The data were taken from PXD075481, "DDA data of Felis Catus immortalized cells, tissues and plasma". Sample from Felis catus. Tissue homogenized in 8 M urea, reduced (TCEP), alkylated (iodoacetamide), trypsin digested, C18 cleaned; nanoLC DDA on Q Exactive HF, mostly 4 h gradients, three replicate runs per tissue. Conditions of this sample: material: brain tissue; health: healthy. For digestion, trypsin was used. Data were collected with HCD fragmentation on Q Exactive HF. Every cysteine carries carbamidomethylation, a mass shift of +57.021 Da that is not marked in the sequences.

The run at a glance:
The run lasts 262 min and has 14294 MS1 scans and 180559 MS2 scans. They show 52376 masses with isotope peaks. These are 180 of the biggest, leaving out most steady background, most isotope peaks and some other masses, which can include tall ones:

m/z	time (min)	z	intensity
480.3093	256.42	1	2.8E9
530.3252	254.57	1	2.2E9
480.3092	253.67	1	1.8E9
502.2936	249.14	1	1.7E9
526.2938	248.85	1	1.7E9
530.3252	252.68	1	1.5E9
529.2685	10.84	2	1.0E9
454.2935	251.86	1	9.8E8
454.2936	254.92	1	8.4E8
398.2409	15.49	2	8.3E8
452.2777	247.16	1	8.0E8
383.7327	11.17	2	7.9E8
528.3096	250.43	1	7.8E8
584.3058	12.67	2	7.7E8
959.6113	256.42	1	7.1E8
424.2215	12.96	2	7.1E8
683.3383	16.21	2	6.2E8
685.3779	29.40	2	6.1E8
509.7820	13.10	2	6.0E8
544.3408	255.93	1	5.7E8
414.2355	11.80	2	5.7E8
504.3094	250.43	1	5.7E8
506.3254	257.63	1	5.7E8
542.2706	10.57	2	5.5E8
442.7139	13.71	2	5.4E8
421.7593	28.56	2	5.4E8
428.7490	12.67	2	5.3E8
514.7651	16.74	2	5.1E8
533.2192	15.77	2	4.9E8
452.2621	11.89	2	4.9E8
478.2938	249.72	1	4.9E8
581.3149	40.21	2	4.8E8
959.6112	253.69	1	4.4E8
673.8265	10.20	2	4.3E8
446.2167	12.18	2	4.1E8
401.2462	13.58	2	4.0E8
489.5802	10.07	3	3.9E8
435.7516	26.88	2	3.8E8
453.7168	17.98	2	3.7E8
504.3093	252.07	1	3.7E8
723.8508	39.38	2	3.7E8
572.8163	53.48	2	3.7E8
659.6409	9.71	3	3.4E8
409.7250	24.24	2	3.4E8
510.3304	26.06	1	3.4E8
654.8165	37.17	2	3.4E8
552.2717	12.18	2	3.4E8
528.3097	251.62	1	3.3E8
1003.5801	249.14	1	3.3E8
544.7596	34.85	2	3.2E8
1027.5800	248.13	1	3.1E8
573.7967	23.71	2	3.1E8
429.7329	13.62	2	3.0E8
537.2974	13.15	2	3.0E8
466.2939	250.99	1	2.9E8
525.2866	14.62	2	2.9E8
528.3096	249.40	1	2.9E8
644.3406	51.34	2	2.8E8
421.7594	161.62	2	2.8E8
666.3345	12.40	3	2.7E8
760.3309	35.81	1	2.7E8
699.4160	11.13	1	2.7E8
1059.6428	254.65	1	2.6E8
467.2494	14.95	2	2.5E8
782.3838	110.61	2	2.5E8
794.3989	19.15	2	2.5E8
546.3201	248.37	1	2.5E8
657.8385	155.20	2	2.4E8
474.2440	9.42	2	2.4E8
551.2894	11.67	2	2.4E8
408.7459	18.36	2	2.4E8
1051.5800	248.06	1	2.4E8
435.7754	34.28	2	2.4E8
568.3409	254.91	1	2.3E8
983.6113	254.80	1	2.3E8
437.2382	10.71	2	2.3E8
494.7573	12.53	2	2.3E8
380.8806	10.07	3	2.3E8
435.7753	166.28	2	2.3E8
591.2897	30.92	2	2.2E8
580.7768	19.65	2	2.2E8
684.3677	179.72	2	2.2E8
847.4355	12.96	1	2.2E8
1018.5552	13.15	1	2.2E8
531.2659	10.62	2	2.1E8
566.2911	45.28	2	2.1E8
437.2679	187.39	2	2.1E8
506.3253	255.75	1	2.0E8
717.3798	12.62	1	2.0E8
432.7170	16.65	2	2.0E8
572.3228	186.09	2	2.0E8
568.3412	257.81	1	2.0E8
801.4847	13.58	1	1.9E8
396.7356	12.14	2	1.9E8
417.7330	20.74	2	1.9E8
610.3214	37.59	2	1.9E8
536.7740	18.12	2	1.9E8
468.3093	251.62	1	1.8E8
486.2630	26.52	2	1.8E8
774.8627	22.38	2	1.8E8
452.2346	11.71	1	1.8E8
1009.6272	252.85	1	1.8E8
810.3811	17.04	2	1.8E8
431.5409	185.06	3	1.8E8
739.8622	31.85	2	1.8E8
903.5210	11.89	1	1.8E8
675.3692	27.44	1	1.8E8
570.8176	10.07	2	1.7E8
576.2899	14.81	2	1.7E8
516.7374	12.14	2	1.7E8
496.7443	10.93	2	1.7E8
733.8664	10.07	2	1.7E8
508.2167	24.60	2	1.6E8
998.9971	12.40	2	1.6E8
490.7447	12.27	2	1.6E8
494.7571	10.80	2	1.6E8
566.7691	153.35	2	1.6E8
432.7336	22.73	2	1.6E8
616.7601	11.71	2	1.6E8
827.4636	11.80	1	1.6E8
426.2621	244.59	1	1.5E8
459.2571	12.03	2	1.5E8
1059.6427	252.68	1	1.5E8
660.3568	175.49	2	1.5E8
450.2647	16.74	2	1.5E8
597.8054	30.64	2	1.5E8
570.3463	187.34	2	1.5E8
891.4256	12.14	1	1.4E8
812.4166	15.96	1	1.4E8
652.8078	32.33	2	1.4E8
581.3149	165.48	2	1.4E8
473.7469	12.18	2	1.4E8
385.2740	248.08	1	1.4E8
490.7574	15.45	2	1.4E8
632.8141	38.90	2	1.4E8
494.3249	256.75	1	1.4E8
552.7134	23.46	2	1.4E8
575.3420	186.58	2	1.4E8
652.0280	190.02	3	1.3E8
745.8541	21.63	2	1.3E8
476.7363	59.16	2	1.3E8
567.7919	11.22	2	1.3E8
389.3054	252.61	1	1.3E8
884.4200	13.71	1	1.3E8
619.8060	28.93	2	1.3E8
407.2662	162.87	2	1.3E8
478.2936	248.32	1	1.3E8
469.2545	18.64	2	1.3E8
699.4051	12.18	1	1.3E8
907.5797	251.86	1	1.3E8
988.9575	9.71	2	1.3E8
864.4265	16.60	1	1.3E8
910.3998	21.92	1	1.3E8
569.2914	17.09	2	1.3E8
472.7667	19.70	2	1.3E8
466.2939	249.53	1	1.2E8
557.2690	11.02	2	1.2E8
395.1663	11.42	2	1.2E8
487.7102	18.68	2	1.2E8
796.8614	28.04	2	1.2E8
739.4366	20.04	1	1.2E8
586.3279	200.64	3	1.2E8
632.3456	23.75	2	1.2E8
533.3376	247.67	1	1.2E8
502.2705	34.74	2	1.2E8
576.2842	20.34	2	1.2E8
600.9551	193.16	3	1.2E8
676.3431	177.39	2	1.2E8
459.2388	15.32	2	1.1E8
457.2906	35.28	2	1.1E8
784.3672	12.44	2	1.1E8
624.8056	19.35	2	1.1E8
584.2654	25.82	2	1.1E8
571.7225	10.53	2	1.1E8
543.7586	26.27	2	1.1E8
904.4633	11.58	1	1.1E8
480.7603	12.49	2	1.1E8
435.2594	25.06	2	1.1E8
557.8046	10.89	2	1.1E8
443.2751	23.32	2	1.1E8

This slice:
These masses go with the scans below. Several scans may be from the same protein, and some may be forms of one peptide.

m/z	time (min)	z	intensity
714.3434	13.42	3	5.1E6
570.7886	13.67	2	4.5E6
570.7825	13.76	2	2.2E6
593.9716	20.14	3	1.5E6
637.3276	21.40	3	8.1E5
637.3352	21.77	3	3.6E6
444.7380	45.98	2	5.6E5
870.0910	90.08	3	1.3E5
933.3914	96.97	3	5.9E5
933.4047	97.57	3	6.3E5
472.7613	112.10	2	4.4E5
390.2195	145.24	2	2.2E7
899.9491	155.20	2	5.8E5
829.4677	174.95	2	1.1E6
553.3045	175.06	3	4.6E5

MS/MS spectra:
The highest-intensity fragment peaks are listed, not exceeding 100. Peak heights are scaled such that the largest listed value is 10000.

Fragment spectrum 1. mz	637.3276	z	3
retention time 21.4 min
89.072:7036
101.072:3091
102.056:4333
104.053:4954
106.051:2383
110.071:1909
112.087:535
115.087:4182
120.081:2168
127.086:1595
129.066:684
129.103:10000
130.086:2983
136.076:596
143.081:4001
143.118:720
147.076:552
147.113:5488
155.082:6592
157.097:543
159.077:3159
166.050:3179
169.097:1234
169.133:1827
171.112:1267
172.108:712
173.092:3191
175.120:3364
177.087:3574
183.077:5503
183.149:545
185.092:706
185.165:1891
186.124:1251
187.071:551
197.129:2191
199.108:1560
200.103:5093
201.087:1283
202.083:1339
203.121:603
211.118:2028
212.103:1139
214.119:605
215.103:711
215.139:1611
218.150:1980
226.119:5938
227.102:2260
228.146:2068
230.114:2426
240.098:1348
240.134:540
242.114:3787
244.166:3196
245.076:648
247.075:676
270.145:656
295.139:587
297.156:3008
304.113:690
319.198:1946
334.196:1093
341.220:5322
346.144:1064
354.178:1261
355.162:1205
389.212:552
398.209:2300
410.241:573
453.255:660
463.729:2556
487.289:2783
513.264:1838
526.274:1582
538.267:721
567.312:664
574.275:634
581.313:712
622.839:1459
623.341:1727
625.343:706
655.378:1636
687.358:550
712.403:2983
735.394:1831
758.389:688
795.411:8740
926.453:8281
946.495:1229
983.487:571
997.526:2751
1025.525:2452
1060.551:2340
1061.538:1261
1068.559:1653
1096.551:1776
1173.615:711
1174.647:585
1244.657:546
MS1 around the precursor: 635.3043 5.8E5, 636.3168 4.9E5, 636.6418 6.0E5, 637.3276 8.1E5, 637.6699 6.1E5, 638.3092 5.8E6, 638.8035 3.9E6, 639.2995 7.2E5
Top candidate: AQPGSPQALGGPHGPAPATAK, 90%
Protein: CASK interacting protein 1 (CASKIN1, A0ABI7WDZ1)
Peak identities: [(101.072, "immonium Q"), (110.071, "immonium H"), (129.103, "y1-H2O+"), (130.086, "y1-NH3+"), (147.113, "y1+"), (172.108, "a2+"), (183.077, "b2-NH3+"), (200.103, "b2+"), (212.103, "int. GGP"), (218.150, "y2+"), (226.119, "int. GPA"), (240.134, "int. APA"), (242.114, "int. PGS"), (270.145, "int. PAT"), (297.156, "b3+"), (319.198, "y3+"), (354.178, "b4+"), (410.241, "int. PQAL"), (487.289, "y5+"), (538.267, "b6+"), (622.839, "y14++"), (623.341, "y14++ 13C"), (655.378, "y7+"), (712.403, "y8+"), (735.394, "y16++"), (1060.551, "y12+"), (1061.538, "b12+"), (1244.657, "y14+")]
Probable co-eluting peptide: ARPQQVDMVAAS/2 at m/z 636.83, with y1+ 106.051, y2+ 177.087, b2+ 228.146, b4+ 453.255, b5+ 581.313, b7+ 795.411, b8+ 926.453, b9+ 1025.525, b10+ 1096.551

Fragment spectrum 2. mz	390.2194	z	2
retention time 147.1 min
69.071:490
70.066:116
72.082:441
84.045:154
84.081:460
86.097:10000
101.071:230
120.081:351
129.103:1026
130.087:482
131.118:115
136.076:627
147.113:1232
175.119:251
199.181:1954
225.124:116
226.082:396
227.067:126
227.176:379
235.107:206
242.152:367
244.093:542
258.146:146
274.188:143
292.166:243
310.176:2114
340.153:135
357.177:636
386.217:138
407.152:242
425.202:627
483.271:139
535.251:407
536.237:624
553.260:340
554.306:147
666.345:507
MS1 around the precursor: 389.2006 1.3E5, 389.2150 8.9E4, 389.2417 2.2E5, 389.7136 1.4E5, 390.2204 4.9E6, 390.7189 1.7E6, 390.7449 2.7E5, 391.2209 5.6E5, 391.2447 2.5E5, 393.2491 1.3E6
Top candidate: not identified

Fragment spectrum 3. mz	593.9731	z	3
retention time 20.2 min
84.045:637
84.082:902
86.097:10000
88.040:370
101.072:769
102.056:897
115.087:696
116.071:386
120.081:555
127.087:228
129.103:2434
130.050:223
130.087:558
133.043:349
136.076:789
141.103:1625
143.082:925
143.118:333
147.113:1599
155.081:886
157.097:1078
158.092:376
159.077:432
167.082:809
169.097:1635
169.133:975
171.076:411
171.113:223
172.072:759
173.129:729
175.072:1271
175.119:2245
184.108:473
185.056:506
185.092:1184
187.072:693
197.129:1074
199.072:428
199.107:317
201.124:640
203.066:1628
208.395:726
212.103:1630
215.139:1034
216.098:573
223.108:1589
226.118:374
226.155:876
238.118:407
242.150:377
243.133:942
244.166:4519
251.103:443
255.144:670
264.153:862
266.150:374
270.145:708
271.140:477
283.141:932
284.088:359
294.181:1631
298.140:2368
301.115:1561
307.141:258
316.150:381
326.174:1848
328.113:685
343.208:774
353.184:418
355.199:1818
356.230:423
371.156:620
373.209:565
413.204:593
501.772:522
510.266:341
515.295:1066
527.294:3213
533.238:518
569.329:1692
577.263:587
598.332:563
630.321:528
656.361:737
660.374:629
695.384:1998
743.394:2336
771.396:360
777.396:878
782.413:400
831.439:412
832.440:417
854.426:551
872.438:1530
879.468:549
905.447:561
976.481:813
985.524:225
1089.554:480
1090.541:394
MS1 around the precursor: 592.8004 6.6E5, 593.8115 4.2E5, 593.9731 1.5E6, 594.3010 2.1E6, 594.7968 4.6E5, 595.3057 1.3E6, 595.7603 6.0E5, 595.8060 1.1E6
Top candidate: AAAGLQSGSASPSPAPSPAR, 90%
Protein: CASK interacting protein 1 (CASKIN1, A0ABI7WDZ1)
Peak identities: [(84.045, "immonium Q-NH3"), (86.097, "immonium L/I"), (101.072, "immonium Q"), (115.087, "a2+"), (143.082, "b2+"), (158.092, "y1-NH3+"), (175.119, "y1+"), (216.098, "int. GSA"), (242.150, "int. AGL"), (255.144, "y5-H2O++"), (264.153, "y5++"), (266.150, "int. PAP"), (271.140, "b4+"), (343.208, "y3+"), (353.184, "int. PSPA"), (510.266, "y5-NH3+"), (527.294, "y5+"), (598.332, "y6+"), (695.384, "y7+"), (782.413, "y8+"), (879.468, "y9+")]
Probable co-eluting peptide: DSLESSPVEPK/2 at m/z 594.30, with y1+ 147.113, b2+ 203.066, y2+ 244.166, b3+ 316.150, y3+ 373.209, y5+ 569.329, y6+ 656.361, y7+ 743.394, y8+ 872.438, y9+ 985.524

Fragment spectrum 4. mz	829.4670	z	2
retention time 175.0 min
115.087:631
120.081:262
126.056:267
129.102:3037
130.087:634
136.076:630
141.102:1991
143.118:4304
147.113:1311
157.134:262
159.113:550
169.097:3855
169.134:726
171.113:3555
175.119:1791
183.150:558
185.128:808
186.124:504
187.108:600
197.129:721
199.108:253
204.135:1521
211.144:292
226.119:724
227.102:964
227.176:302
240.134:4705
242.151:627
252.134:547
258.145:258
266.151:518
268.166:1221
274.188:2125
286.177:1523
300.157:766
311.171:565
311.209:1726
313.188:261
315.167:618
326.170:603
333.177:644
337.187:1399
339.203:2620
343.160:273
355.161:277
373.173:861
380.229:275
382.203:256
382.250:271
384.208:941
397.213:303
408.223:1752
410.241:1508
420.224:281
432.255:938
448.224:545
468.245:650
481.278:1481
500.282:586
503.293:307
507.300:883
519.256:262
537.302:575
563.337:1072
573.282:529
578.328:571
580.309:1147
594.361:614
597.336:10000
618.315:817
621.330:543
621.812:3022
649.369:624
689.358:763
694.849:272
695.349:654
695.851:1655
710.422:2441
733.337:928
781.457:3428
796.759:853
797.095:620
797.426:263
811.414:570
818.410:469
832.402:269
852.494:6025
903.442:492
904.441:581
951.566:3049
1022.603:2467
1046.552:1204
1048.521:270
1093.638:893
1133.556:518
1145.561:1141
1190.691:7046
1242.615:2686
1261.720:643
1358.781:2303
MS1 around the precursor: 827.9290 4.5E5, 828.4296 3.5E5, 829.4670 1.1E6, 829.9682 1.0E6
Top candidate: GLEPAPAAVAALPPEVR, 99%
Protein: DMAP1-binding domain-containing protein (DIP2B, A0ABI8AD05)
Peak identities: [(141.102, "int. PA-CO"), (143.118, "a2+"), (157.134, "int. AL-CO"), (169.097, "int. PA"), (171.113, "b2+"), (175.119, "y1+"), (183.150, "int. LP-CO"), (185.128, "int. AL"), (199.108, "int. EP-CO"), (211.144, "int. LP"), (227.102, "int. EP"), (240.134, "int. APA"), (242.151, "int. AAV"), (266.151, "int. PAP"), (274.188, "y2+"), (300.157, "b3+"), (311.171, "int. APAA"), (313.188, "int. AAVA"), (326.170, "int. PEV"), (337.187, "int. PAPA"), (339.203, "int. PAAV"), (397.213, "b4+"), (408.223, "int. PAPAA"), (410.241, "int. PAAVA"), (468.245, "b5+"), (481.278, "int. PAAVAA"), (500.282, "y4+"), (503.293, "y10-NH3++"), (580.309, "y5-NH3+"), (597.336, "y5+"), (689.358, "b8-H2O+"), (710.422, "y6+"), (781.457, "y7+"), (852.494, "y8+"), (951.566, "y9+"), (1022.603, "y10+"), (1093.638, "y11+"), (1190.691, "y12+"), (1261.720, "y13+"), (1358.781, "y14+")]

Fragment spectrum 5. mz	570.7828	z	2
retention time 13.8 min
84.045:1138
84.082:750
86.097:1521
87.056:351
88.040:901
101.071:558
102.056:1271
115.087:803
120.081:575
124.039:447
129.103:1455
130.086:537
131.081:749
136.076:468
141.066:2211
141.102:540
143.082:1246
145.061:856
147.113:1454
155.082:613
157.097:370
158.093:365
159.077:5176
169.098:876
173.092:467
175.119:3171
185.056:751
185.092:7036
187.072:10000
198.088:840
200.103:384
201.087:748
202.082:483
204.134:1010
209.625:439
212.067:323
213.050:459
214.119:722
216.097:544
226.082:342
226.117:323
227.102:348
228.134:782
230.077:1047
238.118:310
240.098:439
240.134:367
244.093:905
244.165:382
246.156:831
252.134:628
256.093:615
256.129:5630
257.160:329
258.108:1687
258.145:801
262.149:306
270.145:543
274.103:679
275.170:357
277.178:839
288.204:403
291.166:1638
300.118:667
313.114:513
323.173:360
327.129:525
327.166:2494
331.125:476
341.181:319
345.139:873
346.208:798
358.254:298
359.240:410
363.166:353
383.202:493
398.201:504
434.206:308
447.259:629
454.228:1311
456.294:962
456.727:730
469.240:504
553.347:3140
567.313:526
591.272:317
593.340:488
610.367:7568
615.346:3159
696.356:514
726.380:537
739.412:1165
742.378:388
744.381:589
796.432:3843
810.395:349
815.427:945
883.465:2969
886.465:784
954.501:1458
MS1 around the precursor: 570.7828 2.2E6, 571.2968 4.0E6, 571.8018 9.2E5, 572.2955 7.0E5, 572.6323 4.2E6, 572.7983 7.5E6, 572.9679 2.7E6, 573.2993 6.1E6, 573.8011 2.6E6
Top candidate: GEASGEGPPLAR, 99%
Protein: CASK interacting protein 1 (CASKIN1, A0ABI7WDZ1)
Peak identities: [(84.045, "immonium E-H2O"), (86.097, "immonium L/I"), (102.056, "immonium E"), (145.061, "int. SG"), (155.082, "int. GP"), (158.093, "y1-NH3+"), (159.077, "a2+"), (173.092, "int. EA-CO"), (175.119, "y1+"), (187.072, "b2+"), (198.088, "int. ASG-H2O"), (201.087, "int. EA"), (216.097, "int. ASG"), (226.082, "int. GEG-H2O"), (240.098, "b3-H2O+"), (244.093, "int. GEG"), (246.156, "y2+"), (252.134, "int. GPP"), (256.093, "int. SGE-H2O"), (258.108, "b3+"), (274.103, "int. SGE"), (327.129, "b4-H2O+"), (345.139, "b4+"), (359.240, "y3+"), (456.294, "y4+"), (469.240, "y10-NH3++"), (553.347, "y5+"), (593.340, "y6-NH3+"), (610.367, "y6+"), (739.412, "y7+"), (796.432, "y8+"), (883.465, "y9+"), (954.501, "y10+")]
Probable co-eluting peptide: DNTNEIYSGK/2 at m/z 570.76, with y1+ 147.113, y2+ 204.134, b2+ 230.077, y3+ 291.166, b3+ 331.125, y4+ 454.228, y5+ 567.313, y6+ 696.356, y7+ 810.395

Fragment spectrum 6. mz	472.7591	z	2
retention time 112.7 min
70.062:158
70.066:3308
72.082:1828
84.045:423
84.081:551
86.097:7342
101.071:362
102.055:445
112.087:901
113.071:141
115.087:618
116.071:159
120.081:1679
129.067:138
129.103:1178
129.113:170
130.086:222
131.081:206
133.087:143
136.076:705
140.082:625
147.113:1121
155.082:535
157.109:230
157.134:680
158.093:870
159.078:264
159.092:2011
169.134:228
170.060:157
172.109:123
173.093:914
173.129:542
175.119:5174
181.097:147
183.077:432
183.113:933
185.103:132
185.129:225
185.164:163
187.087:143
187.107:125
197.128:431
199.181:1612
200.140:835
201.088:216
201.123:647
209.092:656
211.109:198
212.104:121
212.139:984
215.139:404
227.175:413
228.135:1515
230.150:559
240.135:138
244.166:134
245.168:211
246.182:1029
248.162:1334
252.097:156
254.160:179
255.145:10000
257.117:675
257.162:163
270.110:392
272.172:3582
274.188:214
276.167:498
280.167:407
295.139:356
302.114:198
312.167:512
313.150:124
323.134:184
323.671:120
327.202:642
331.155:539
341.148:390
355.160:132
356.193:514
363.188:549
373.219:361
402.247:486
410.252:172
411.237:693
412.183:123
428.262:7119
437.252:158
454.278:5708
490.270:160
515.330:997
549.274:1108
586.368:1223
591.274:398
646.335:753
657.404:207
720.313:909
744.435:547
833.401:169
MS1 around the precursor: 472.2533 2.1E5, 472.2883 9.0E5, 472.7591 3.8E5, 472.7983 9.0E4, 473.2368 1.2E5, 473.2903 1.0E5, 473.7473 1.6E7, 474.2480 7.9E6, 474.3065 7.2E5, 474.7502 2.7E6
Top candidate: EASAALQVR, 99%
Protein: CASK interacting protein 1 (CASKIN1, A0ABI7WDZ1)
Peak identities: [(72.082, "immonium V"), (84.045, "immonium E-H2O"), (86.097, "immonium L/I"), (101.071, "immonium Q"), (102.055, "a1+"), (112.087, "immonium R-NH3"), (129.113, "immonium R"), (157.109, "y1-H2O+"), (158.093, "y1-NH3+"), (173.093, "a2+"), (175.119, "y1+"), (183.077, "b2-H2O+"), (201.088, "b2+"), (257.162, "y2-NH3+"), (270.110, "b3-H2O+"), (274.188, "y2+"), (341.148, "b4-H2O+"), (402.247, "y3+"), (412.183, "b5-H2O+"), (515.330, "y4+"), (586.368, "y5+"), (657.404, "y6+"), (744.435, "y7+")]

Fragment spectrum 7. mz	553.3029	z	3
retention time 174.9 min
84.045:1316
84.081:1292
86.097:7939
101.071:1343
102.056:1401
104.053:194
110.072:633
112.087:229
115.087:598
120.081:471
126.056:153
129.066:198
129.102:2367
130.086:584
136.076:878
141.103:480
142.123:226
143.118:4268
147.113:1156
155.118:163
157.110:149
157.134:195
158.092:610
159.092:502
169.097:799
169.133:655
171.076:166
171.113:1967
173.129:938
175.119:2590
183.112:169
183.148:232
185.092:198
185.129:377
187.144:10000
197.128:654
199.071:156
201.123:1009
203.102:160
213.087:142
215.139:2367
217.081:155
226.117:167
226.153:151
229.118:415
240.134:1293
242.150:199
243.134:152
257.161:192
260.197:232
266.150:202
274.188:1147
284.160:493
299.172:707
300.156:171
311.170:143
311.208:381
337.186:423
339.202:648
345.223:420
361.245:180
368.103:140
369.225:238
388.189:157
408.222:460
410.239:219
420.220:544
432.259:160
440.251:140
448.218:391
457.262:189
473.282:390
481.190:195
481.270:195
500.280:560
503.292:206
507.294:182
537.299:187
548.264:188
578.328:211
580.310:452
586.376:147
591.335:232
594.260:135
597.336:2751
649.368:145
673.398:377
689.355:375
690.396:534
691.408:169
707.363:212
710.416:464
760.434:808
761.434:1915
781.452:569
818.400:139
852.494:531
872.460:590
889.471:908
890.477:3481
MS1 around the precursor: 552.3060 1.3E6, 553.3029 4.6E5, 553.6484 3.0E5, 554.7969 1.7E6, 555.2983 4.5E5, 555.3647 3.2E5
The same neutral mass as scan 4, at another charge and at about the same time. The peaks in common include that scan's b3+, y1+, y2+, y4+, y5+, y6+, y7+ and y8+.
Top candidate: GLEPAPAAVAALPPEVR, 90%
Protein: DMAP1-binding domain-containing protein (DIP2B, A0ABI8AD05)
Peak identities: [(84.045, "immonium E-H2O"), (86.097, "immonium L/I"), (102.056, "immonium E"), (112.087, "immonium R-NH3"), (143.118, "a2+"), (157.110, "y1-H2O+"), (158.092, "y1-NH3+"), (171.113, "b2+"), (175.119, "y1+"), (240.134, "int. APA"), (242.150, "int. AAV"), (257.161, "y2-NH3+"), (266.150, "int. PAP"), (274.188, "y2+"), (299.172, "y5++"), (300.156, "b3+"), (311.170, "int. APAA"), (337.186, "int. PAPA"), (339.202, "int. PAAV"), (408.222, "int. PAPAA"), (410.239, "int. PAAVA"), (500.280, "y4+"), (503.292, "y10-NH3++"), (507.294, "int. PAPAAV"), (580.310, "y5-NH3+"), (597.336, "y5+"), (689.355, "b8-H2O+"), (710.416, "y6+"), (781.452, "y7+"), (852.494, "y8+")]
Probable co-eluting peptide: TLESSIQGLR/2 at m/z 552.31, with b2+ 215.139, y3+ 345.223, y4+ 473.282, y6+ 673.398, y7+ 760.434, y8+ 889.471

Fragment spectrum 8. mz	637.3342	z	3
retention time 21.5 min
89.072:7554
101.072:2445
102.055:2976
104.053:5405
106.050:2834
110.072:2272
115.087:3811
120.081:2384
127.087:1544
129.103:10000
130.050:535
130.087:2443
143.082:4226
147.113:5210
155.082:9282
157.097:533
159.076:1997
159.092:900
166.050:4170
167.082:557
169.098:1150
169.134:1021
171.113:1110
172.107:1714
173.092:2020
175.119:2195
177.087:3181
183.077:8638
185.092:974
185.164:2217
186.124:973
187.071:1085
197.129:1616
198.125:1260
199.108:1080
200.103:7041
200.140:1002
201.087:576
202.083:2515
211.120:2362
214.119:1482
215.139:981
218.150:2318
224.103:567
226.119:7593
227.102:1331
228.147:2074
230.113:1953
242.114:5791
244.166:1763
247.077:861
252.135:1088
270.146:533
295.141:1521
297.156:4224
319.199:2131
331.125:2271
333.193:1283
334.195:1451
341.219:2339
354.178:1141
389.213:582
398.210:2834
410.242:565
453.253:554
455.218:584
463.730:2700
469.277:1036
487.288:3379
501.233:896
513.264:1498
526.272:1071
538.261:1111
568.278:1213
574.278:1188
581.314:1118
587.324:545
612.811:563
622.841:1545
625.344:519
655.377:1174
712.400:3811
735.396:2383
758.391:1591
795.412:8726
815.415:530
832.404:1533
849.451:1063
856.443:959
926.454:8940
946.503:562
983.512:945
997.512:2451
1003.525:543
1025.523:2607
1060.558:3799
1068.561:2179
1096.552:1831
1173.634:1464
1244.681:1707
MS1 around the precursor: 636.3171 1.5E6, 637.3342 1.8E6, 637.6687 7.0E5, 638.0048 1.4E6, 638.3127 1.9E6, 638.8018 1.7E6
Same precursor as scan 1 and at about the same time. Recurring here: that scan's y3+, y5+, y7+, y8+, y12+, y14+, y14++ and y16++.
Top candidate: AQPGSPQALGGPHGPAPATAK, 99%
Protein: CASK interacting protein 1 (CASKIN1, A0ABI7WDZ1)
Peak identities: [(101.072, "immonium Q"), (110.072, "immonium H"), (129.103, "y1-H2O+"), (130.087, "y1-NH3+"), (147.113, "y1+"), (172.107, "a2+"), (183.077, "b2-NH3+"), (200.103, "b2+"), (200.140, "y2-H2O+"), (218.150, "y2+"), (224.103, "int. PGS-H2O"), (226.119, "int. GPA"), (242.114, "int. PGS"), (252.135, "int. PAT-H2O"), (270.146, "int. PAT"), (297.156, "b3+"), (319.199, "y3+"), (354.178, "b4+"), (410.242, "int. PQAL"), (469.277, "y5-H2O+"), (487.288, "y5+"), (538.261, "b6+"), (587.324, "y13++"), (622.841, "y14++"), (655.377, "y7+"), (712.400, "y8+"), (735.396, "y16++"), (849.451, "y9+"), (946.503, "y10+"), (1003.525, "y11+"), (1060.558, "y12+"), (1173.634, "y13+"), (1244.681, "y14+")]
Probable co-eluting peptide: ARPQQVDMVAAS/2 at m/z 636.83, with y1+ 106.050, y2+ 177.087, b2+ 228.147, b5+ 581.314, b7+ 795.412, b8+ 926.454, b9+ 1025.523, b10+ 1096.552

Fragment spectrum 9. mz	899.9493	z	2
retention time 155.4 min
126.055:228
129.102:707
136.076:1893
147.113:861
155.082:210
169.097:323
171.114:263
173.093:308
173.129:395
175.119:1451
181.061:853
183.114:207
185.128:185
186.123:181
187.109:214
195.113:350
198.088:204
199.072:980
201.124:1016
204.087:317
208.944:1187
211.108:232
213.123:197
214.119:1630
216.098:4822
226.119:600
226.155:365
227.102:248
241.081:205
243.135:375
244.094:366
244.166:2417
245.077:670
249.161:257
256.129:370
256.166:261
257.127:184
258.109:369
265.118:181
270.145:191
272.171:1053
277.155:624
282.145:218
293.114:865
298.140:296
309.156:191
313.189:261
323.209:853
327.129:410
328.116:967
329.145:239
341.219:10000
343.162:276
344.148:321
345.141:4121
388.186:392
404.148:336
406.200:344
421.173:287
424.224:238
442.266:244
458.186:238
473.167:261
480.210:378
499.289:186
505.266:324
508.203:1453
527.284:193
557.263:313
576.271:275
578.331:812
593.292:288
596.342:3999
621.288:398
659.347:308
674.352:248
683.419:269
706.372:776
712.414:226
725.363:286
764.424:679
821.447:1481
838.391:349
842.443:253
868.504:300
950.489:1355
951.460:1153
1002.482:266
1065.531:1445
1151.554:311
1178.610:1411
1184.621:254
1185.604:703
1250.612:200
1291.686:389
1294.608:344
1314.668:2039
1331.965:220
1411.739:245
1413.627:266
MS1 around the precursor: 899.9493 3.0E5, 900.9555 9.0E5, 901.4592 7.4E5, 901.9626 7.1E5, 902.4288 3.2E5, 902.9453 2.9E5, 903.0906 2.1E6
Top candidate: SQEYLLDEGPAPGTPPK, 99%
Protein: CASK interacting protein 1 (CASKIN1, A0ABI7WDZ1)
Peak identities: [(129.102, "y1-H2O+"), (136.076, "immonium Y"), (147.113, "y1+"), (155.082, "int. GP"), (169.097, "int. PA"), (195.113, "int. PP"), (198.088, "b2-H2O+"), (199.072, "b2-NH3+"), (216.098, "b2+"), (226.119, "int. GPA"), (226.155, "y2-H2O+"), (244.166, "y2+"), (245.077, "int. DE"), (249.161, "int. YL-CO"), (256.129, "int. PGT"), (258.109, "int. QE"), (265.118, "int. EY-CO"), (277.155, "int. YL"), (293.114, "int. EY"), (323.209, "y3-H2O+"), (327.129, "b3-H2O+"), (328.116, "b3-NH3+"), (341.219, "y3+"), (345.141, "b3+"), (388.186, "int. EYL-H2O"), (406.200, "int. EYL"), (421.173, "int. QEY"), (442.266, "y4+"), (480.210, "a4+"), (499.289, "y5+"), (505.266, "int. YLLD"), (508.203, "b4+"), (578.331, "y6-H2O+"), (593.292, "a5+"), (596.342, "y6+"), (621.288, "b5+"), (764.424, "y8+"), (821.447, "y9+"), (950.489, "y10+"), (1065.531, "y11+"), (1178.610, "y12+"), (1291.686, "y13+")]

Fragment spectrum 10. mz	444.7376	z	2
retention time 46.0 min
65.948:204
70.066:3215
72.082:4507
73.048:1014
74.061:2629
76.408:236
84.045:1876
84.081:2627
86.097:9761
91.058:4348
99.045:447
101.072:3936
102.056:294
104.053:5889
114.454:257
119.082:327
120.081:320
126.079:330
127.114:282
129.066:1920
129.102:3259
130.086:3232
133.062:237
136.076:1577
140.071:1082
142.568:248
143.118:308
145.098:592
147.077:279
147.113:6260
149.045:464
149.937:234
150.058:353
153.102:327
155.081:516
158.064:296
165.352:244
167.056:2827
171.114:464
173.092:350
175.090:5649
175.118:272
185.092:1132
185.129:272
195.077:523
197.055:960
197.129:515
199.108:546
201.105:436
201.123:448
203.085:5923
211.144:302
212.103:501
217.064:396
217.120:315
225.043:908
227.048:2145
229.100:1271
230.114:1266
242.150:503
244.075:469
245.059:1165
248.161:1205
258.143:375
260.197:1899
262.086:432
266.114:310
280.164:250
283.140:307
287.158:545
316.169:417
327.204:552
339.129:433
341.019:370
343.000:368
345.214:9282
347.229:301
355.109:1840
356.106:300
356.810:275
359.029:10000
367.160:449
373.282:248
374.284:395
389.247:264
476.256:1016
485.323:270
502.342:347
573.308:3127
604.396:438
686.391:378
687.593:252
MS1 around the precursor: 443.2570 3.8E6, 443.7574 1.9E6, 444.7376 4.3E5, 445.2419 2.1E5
Top candidate: MALPMPTK, 99%
Protein: DMAP1-binding domain-containing protein (DIP2B, A0ABI8AD05)
Peak identities: [(70.066, "immonium P"), (74.061, "immonium T"), (84.081, "immonium K-NH3"), (86.097, "immonium L/I"), (104.053, "immonium M"), (129.102, "y1-H2O+"), (130.086, "y1-NH3+"), (147.113, "y1+"), (171.114, "int. PT-CO"), (175.090, "a2+"), (185.129, "int. AL"), (199.108, "int. PT"), (201.105, "int. PM-CO"), (203.085, "b2+"), (211.144, "int. LP"), (229.100, "int. PM"), (248.161, "y2+"), (287.158, "y5++"), (316.169, "b3+"), (327.204, "y3-H2O+"), (345.214, "y3+"), (476.256, "y4+"), (573.308, "y5+"), (686.391, "y6+")]

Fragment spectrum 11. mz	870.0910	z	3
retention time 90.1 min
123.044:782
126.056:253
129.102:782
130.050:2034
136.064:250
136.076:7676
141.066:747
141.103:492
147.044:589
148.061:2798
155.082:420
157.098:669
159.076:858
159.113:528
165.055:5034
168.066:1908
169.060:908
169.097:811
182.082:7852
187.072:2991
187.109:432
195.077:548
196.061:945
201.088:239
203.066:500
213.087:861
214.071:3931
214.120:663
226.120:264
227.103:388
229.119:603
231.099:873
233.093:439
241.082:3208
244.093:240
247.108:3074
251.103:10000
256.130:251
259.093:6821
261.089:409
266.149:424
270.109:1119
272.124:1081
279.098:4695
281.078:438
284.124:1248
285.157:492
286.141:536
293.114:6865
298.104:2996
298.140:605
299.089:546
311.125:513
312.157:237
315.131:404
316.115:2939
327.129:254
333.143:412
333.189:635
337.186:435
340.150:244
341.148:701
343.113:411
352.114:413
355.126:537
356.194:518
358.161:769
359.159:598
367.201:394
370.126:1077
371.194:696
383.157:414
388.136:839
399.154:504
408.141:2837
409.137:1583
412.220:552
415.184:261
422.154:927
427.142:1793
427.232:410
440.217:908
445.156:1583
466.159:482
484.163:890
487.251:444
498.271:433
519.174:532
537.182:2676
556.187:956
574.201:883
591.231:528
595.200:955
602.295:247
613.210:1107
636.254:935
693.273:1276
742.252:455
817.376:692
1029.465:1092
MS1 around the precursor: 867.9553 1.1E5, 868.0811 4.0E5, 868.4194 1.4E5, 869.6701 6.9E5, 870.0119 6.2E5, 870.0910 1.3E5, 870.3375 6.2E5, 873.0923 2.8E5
Top candidate: AAAAAAAAATTTATAGPPAAPDGASPGDSAR, 90%
Protein: CASK interacting protein 1 (CASKIN1, A0ABI7WDZ1)
Peak identities: [(214.120, "b3+"), (285.157, "b4+"), (333.189, "y3+"), (356.194, "b5+"), (427.232, "b6+"), (498.271, "b7+"), (602.295, "y6+"), (817.376, "y9+"), (1029.465, "y11+")]

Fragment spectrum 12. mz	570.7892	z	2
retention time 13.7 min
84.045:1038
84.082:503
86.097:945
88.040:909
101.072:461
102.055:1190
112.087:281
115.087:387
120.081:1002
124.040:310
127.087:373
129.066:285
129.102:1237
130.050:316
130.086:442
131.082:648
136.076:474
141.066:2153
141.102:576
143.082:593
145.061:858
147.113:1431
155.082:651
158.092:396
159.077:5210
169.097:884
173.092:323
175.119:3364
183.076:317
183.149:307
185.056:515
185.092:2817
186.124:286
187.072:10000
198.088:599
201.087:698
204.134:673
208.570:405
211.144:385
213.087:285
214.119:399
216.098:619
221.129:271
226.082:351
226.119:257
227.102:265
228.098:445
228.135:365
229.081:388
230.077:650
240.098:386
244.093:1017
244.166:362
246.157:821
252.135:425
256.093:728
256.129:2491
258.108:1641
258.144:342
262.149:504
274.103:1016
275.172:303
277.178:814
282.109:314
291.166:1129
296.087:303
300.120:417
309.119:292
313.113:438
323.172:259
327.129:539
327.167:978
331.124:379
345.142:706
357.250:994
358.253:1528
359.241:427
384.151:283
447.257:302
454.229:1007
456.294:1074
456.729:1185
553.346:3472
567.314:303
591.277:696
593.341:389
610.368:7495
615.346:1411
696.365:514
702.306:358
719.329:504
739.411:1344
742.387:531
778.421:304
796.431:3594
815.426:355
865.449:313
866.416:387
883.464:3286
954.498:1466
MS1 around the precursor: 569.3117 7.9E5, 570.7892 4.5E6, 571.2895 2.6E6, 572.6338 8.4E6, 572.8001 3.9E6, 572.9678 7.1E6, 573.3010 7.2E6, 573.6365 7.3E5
The same precursor as scan 5 and at about the same time. Recurring here: scan 5's y3+, y4+, y5+, y6+, y7+, y8+, y9+ and y10+.
Top candidate: GEASGEGPPLAR, 99%
Protein: CASK interacting protein 1 (CASKIN1, A0ABI7WDZ1)
Peak identities: [(84.045, "immonium E-H2O"), (86.097, "immonium L/I"), (102.055, "immonium E"), (112.087, "immonium R-NH3"), (127.087, "int. GP-CO"), (145.061, "int. SG"), (155.082, "int. GP"), (158.092, "y1-NH3+"), (159.077, "a2+"), (173.092, "int. EA-CO"), (175.119, "y1+"), (183.076, "int. EA-H2O"), (183.149, "int. PL-CO"), (187.072, "b2+"), (198.088, "int. ASG-H2O"), (201.087, "int. EA"), (211.144, "int. PL"), (216.098, "int. ASG"), (226.082, "int. GEG-H2O"), (240.098, "b3-H2O+"), (244.093, "int. GEG"), (246.157, "y2+"), (252.135, "int. GPP"), (256.093, "int. SGE-H2O"), (258.108, "b3+"), (274.103, "int. SGE"), (327.129, "b4-H2O+"), (345.142, "b4+"), (359.241, "y3+"), (384.151, "b5-H2O+"), (456.294, "y4+"), (553.346, "y5+"), (593.341, "y6-NH3+"), (610.368, "y6+"), (739.411, "y7+"), (778.421, "y8-H2O+"), (796.431, "y8+"), (865.449, "y9-H2O+"), (883.464, "y9+"), (954.498, "y10+")]
Probable co-eluting peptide: DNTNEIYSGK/2 at m/z 570.76, with y1+ 147.113, y2+ 204.134, b2+ 230.077, y3+ 291.166, b3+ 331.124, y4+ 454.229, y5+ 567.314

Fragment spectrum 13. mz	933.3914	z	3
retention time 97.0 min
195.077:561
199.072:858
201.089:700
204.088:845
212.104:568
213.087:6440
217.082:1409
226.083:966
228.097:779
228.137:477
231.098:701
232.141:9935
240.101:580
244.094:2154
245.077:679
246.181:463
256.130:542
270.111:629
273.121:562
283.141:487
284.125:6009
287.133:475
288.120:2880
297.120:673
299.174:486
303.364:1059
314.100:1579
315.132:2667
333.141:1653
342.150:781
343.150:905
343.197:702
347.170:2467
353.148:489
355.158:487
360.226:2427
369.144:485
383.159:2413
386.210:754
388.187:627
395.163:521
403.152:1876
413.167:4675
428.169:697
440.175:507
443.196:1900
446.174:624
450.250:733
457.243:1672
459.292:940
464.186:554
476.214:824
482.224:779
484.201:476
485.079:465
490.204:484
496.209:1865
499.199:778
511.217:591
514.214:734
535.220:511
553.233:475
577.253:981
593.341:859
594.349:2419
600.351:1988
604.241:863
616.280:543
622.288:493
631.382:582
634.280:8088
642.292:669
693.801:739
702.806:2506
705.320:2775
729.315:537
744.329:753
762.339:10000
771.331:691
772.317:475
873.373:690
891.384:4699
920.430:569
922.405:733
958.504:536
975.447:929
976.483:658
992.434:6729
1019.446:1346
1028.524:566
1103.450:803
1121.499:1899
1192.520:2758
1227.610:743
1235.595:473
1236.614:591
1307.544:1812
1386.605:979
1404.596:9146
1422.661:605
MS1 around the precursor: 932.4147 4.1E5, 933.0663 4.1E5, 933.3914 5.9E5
Top candidate: SSSAMASANLADESAPDAETEGAGTEDGR isolated at M+1, 65%; else SSSAMASAN(+0.98)LADESAPDAETEGAGTEDGR, 30%
A deamidated peptide is hard to tell from a heavier isotope of the unmodified one.
Protein: CASK interacting protein 1 (CASKIN1, A0ABI7WDZ1)
Peak identities, taking the likeliest candidate: [(199.072, "int. ES-H2O"), (201.089, "int. AE"), (213.087, "int. PD"), (217.082, "int. ES"), (228.137, "int. NL"), (231.098, "int. ET"), (232.141, "y2+"), (244.094, "b3-H2O+"), (245.077, "int. DE"), (256.130, "int. SAP"), (270.111, "int. ESA-H2O"), (273.121, "int. SAN"), (284.125, "int. APD"), (288.120, "int. ESA"), (299.174, "int. ANL"), (315.132, "b4-H2O+"), (333.141, "b4+"), (347.170, "y3+"), (403.152, "int. ADES"), (413.167, "int. PDAE"), (446.174, "b5-H2O+"), (464.186, "b5+"), (476.214, "y4+"), (514.214, "int. PDAET"), (535.220, "b6+"), (577.253, "y5+"), (604.241, "b7-H2O+"), (616.280, "y6-H2O+"), (634.280, "y6+"), (693.801, "y14-H2O++"), (702.806, "y14++"), (705.320, "y7+"), (729.315, "y15-H2O++"), (744.329, "y8-H2O+"), (762.339, "y8+"), (873.373, "y9-H2O+"), (891.384, "y9+"), (920.430, "b10+"), (992.434, "y10+"), (1103.450, "y11-H2O+"), (1121.499, "y11+"), (1192.520, "y12+"), (1307.544, "y13+"), (1386.605, "y14-H2O+"), (1404.596, "y14+")]

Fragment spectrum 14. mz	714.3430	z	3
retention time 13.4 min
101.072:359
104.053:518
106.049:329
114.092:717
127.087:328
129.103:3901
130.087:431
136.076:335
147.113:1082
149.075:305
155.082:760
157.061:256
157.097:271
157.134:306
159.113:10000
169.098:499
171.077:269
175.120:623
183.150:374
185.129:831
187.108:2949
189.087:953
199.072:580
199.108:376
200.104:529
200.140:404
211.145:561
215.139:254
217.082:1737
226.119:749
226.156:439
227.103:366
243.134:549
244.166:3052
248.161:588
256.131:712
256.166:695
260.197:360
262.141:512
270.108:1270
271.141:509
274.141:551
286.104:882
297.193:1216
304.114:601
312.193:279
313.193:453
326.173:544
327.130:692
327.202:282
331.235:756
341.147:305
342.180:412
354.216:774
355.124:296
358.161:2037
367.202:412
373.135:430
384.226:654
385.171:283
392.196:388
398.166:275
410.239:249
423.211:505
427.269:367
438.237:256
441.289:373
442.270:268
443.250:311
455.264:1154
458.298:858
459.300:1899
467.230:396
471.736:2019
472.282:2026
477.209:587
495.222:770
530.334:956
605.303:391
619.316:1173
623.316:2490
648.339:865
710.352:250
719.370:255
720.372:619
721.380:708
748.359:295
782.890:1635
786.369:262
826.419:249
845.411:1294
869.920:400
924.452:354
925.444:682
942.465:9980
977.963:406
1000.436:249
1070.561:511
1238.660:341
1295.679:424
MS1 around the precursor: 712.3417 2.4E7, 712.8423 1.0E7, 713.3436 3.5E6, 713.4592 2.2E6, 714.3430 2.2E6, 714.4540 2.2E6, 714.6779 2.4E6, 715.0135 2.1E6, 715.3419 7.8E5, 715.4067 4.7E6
Top candidate: SVSESSPGDGPAKPPEGSTGAAR, 99%
Protein: CASK interacting protein 1 (CASKIN1, A0ABI7WDZ1)
Peak identities: [(127.087, "int. PG-CO"), (155.082, "int. PG"), (159.113, "a2+"), (169.098, "b2-H2O+"), (171.077, "int. ST-H2O"), (175.120, "y1+"), (187.108, "b2+"), (189.087, "int. ST"), (199.072, "int. SE-H2O"), (199.108, "int. PE-CO"), (200.104, "int. GAA"), (200.140, "int. AK"), (217.082, "int. SE"), (226.119, "int. GPA"), (226.156, "int. KP"), (227.103, "int. PE"), (256.131, "b3-H2O+"), (270.108, "int. PGD"), (274.141, "b3+"), (286.104, "int. SES-H2O"), (297.193, "int. PAK"), (304.114, "int. SES"), (327.130, "int. PGDG"), (341.147, "int. DGPA"), (354.216, "int. GPAK"), (385.171, "b4-H2O+"), (423.211, "y9++"), (471.736, "y10++"), (495.222, "int. PGDGPA"), (619.316, "y7+"), (648.339, "y14++"), (748.359, "y8+"), (782.890, "y17++"), (845.411, "y9+"), (869.920, "y19++"), (924.452, "y10-H2O+"), (925.444, "y10-NH3+"), (942.465, "y10+"), (977.963, "y21++"), (1000.436, "b11+"), (1070.561, "y11+"), (1238.660, "y13+"), (1295.679, "y14+")]

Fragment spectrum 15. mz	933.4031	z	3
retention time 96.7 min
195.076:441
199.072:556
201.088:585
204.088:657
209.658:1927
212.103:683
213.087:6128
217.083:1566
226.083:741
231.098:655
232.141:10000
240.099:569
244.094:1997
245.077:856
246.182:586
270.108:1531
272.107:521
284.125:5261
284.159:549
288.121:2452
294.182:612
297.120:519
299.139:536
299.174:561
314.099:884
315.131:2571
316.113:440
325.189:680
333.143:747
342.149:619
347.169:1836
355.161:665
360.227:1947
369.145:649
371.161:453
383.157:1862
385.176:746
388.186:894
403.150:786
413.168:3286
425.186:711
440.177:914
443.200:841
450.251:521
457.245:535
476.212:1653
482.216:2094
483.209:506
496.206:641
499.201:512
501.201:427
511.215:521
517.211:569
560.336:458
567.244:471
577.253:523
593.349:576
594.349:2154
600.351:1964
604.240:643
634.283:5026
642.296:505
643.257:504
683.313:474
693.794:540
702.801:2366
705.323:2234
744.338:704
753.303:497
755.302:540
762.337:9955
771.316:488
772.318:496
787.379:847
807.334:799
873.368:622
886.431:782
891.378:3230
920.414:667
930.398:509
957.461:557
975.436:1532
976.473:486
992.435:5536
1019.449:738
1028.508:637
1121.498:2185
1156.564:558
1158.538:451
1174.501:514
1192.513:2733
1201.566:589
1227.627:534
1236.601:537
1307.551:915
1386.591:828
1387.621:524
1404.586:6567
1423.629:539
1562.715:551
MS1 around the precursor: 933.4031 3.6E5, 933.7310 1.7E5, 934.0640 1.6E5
Top candidate: SSSAMASANLADESAPDAETEGAGTEDGR isolated at M+1, 99%
Protein: CASK interacting protein 1 (CASKIN1, A0ABI7WDZ1)
Peak identities: [(199.072, "int. ES-H2O"), (201.088, "int. AE"), (213.087, "int. PD"), (217.083, "int. ES"), (231.098, "int. ET"), (232.141, "y2+"), (244.094, "b3-H2O+"), (245.077, "int. DE"), (270.108, "int. ESA-H2O"), (284.125, "int. APD"), (288.121, "int. ESA"), (299.174, "int. ANL"), (315.131, "b4-H2O+"), (316.113, "int. ADE"), (333.143, "b4+"), (347.169, "y3+"), (355.161, "int. APDA"), (385.176, "int. ESAP"), (403.150, "int. ADES"), (413.168, "int. PDAE"), (476.212, "y4+"), (517.211, "b6-H2O+"), (577.253, "y5+"), (604.240, "b7-H2O+"), (634.283, "y6+"), (643.257, "int. PDAETE"), (693.794, "y14-H2O++"), (702.801, "y14++"), (705.323, "y7+"), (744.338, "y8-H2O+"), (762.337, "y8+"), (807.334, "b9+"), (873.368, "y9-H2O+"), (891.378, "y9+"), (920.414, "b10+"), (930.398, "y19-H2O++"), (992.435, "y10+"), (1174.501, "y12-H2O+"), (1192.513, "y12+"), (1307.551, "y13+"), (1386.591, "y14-H2O+"), (1404.586, "y14+")]

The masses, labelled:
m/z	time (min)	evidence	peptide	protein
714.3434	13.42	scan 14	SVSESSPGDGPAKPPEGSTGAAR	CASKIN1
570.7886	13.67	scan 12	GEASGEGPPLAR	CASKIN1
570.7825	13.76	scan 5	GEASGEGPPLAR	CASKIN1
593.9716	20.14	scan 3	AAAGLQSGSASPSPAPSPAR	CASKIN1
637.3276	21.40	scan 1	AQPGSPQALGGPHGPAPATAK	CASKIN1
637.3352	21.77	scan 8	AQPGSPQALGGPHGPAPATAK	CASKIN1
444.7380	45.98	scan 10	MALPMPTK	DIP2B
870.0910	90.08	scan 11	AAAAAAAAATTTATAGPPAAPDGASPGDSAR	CASKIN1
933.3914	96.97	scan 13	SSSAMASANLADESAPDAETEGAGTEDGR isolated at M+1 (uncertain)	CASKIN1
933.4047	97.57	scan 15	SSSAMASANLADESAPDAETEGAGTEDGR isolated at M+1	CASKIN1
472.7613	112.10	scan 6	EASAALQVR	CASKIN1
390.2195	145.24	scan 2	unassigned	-
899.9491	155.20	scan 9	SQEYLLDEGPAPGTPPK	CASKIN1
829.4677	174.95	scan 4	GLEPAPAAVAALPPEVR	DIP2B
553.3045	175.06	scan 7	GLEPAPAAVAALPPEVR	DIP2B

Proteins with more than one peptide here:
- Scans 1, 3, 5, 6, 8, 9, 11, 12, 13, 14 and 15: 8 peptides of CASK interacting protein 1 (CASKIN1, A0ABI7WDZ1). These scans cover residues 279-287, 423-445, 732-748, 791-811, 965-993, 1126-1137, 1306-1325 and 1365-1395 of its 1457 residues.
- Scans 4, 7 and 10: 2 peptides of DMAP1-binding domain-containing protein (DIP2B, A0ABI8AD05). These scans cover residues 5-21 and 119-126 of its 1577 residues.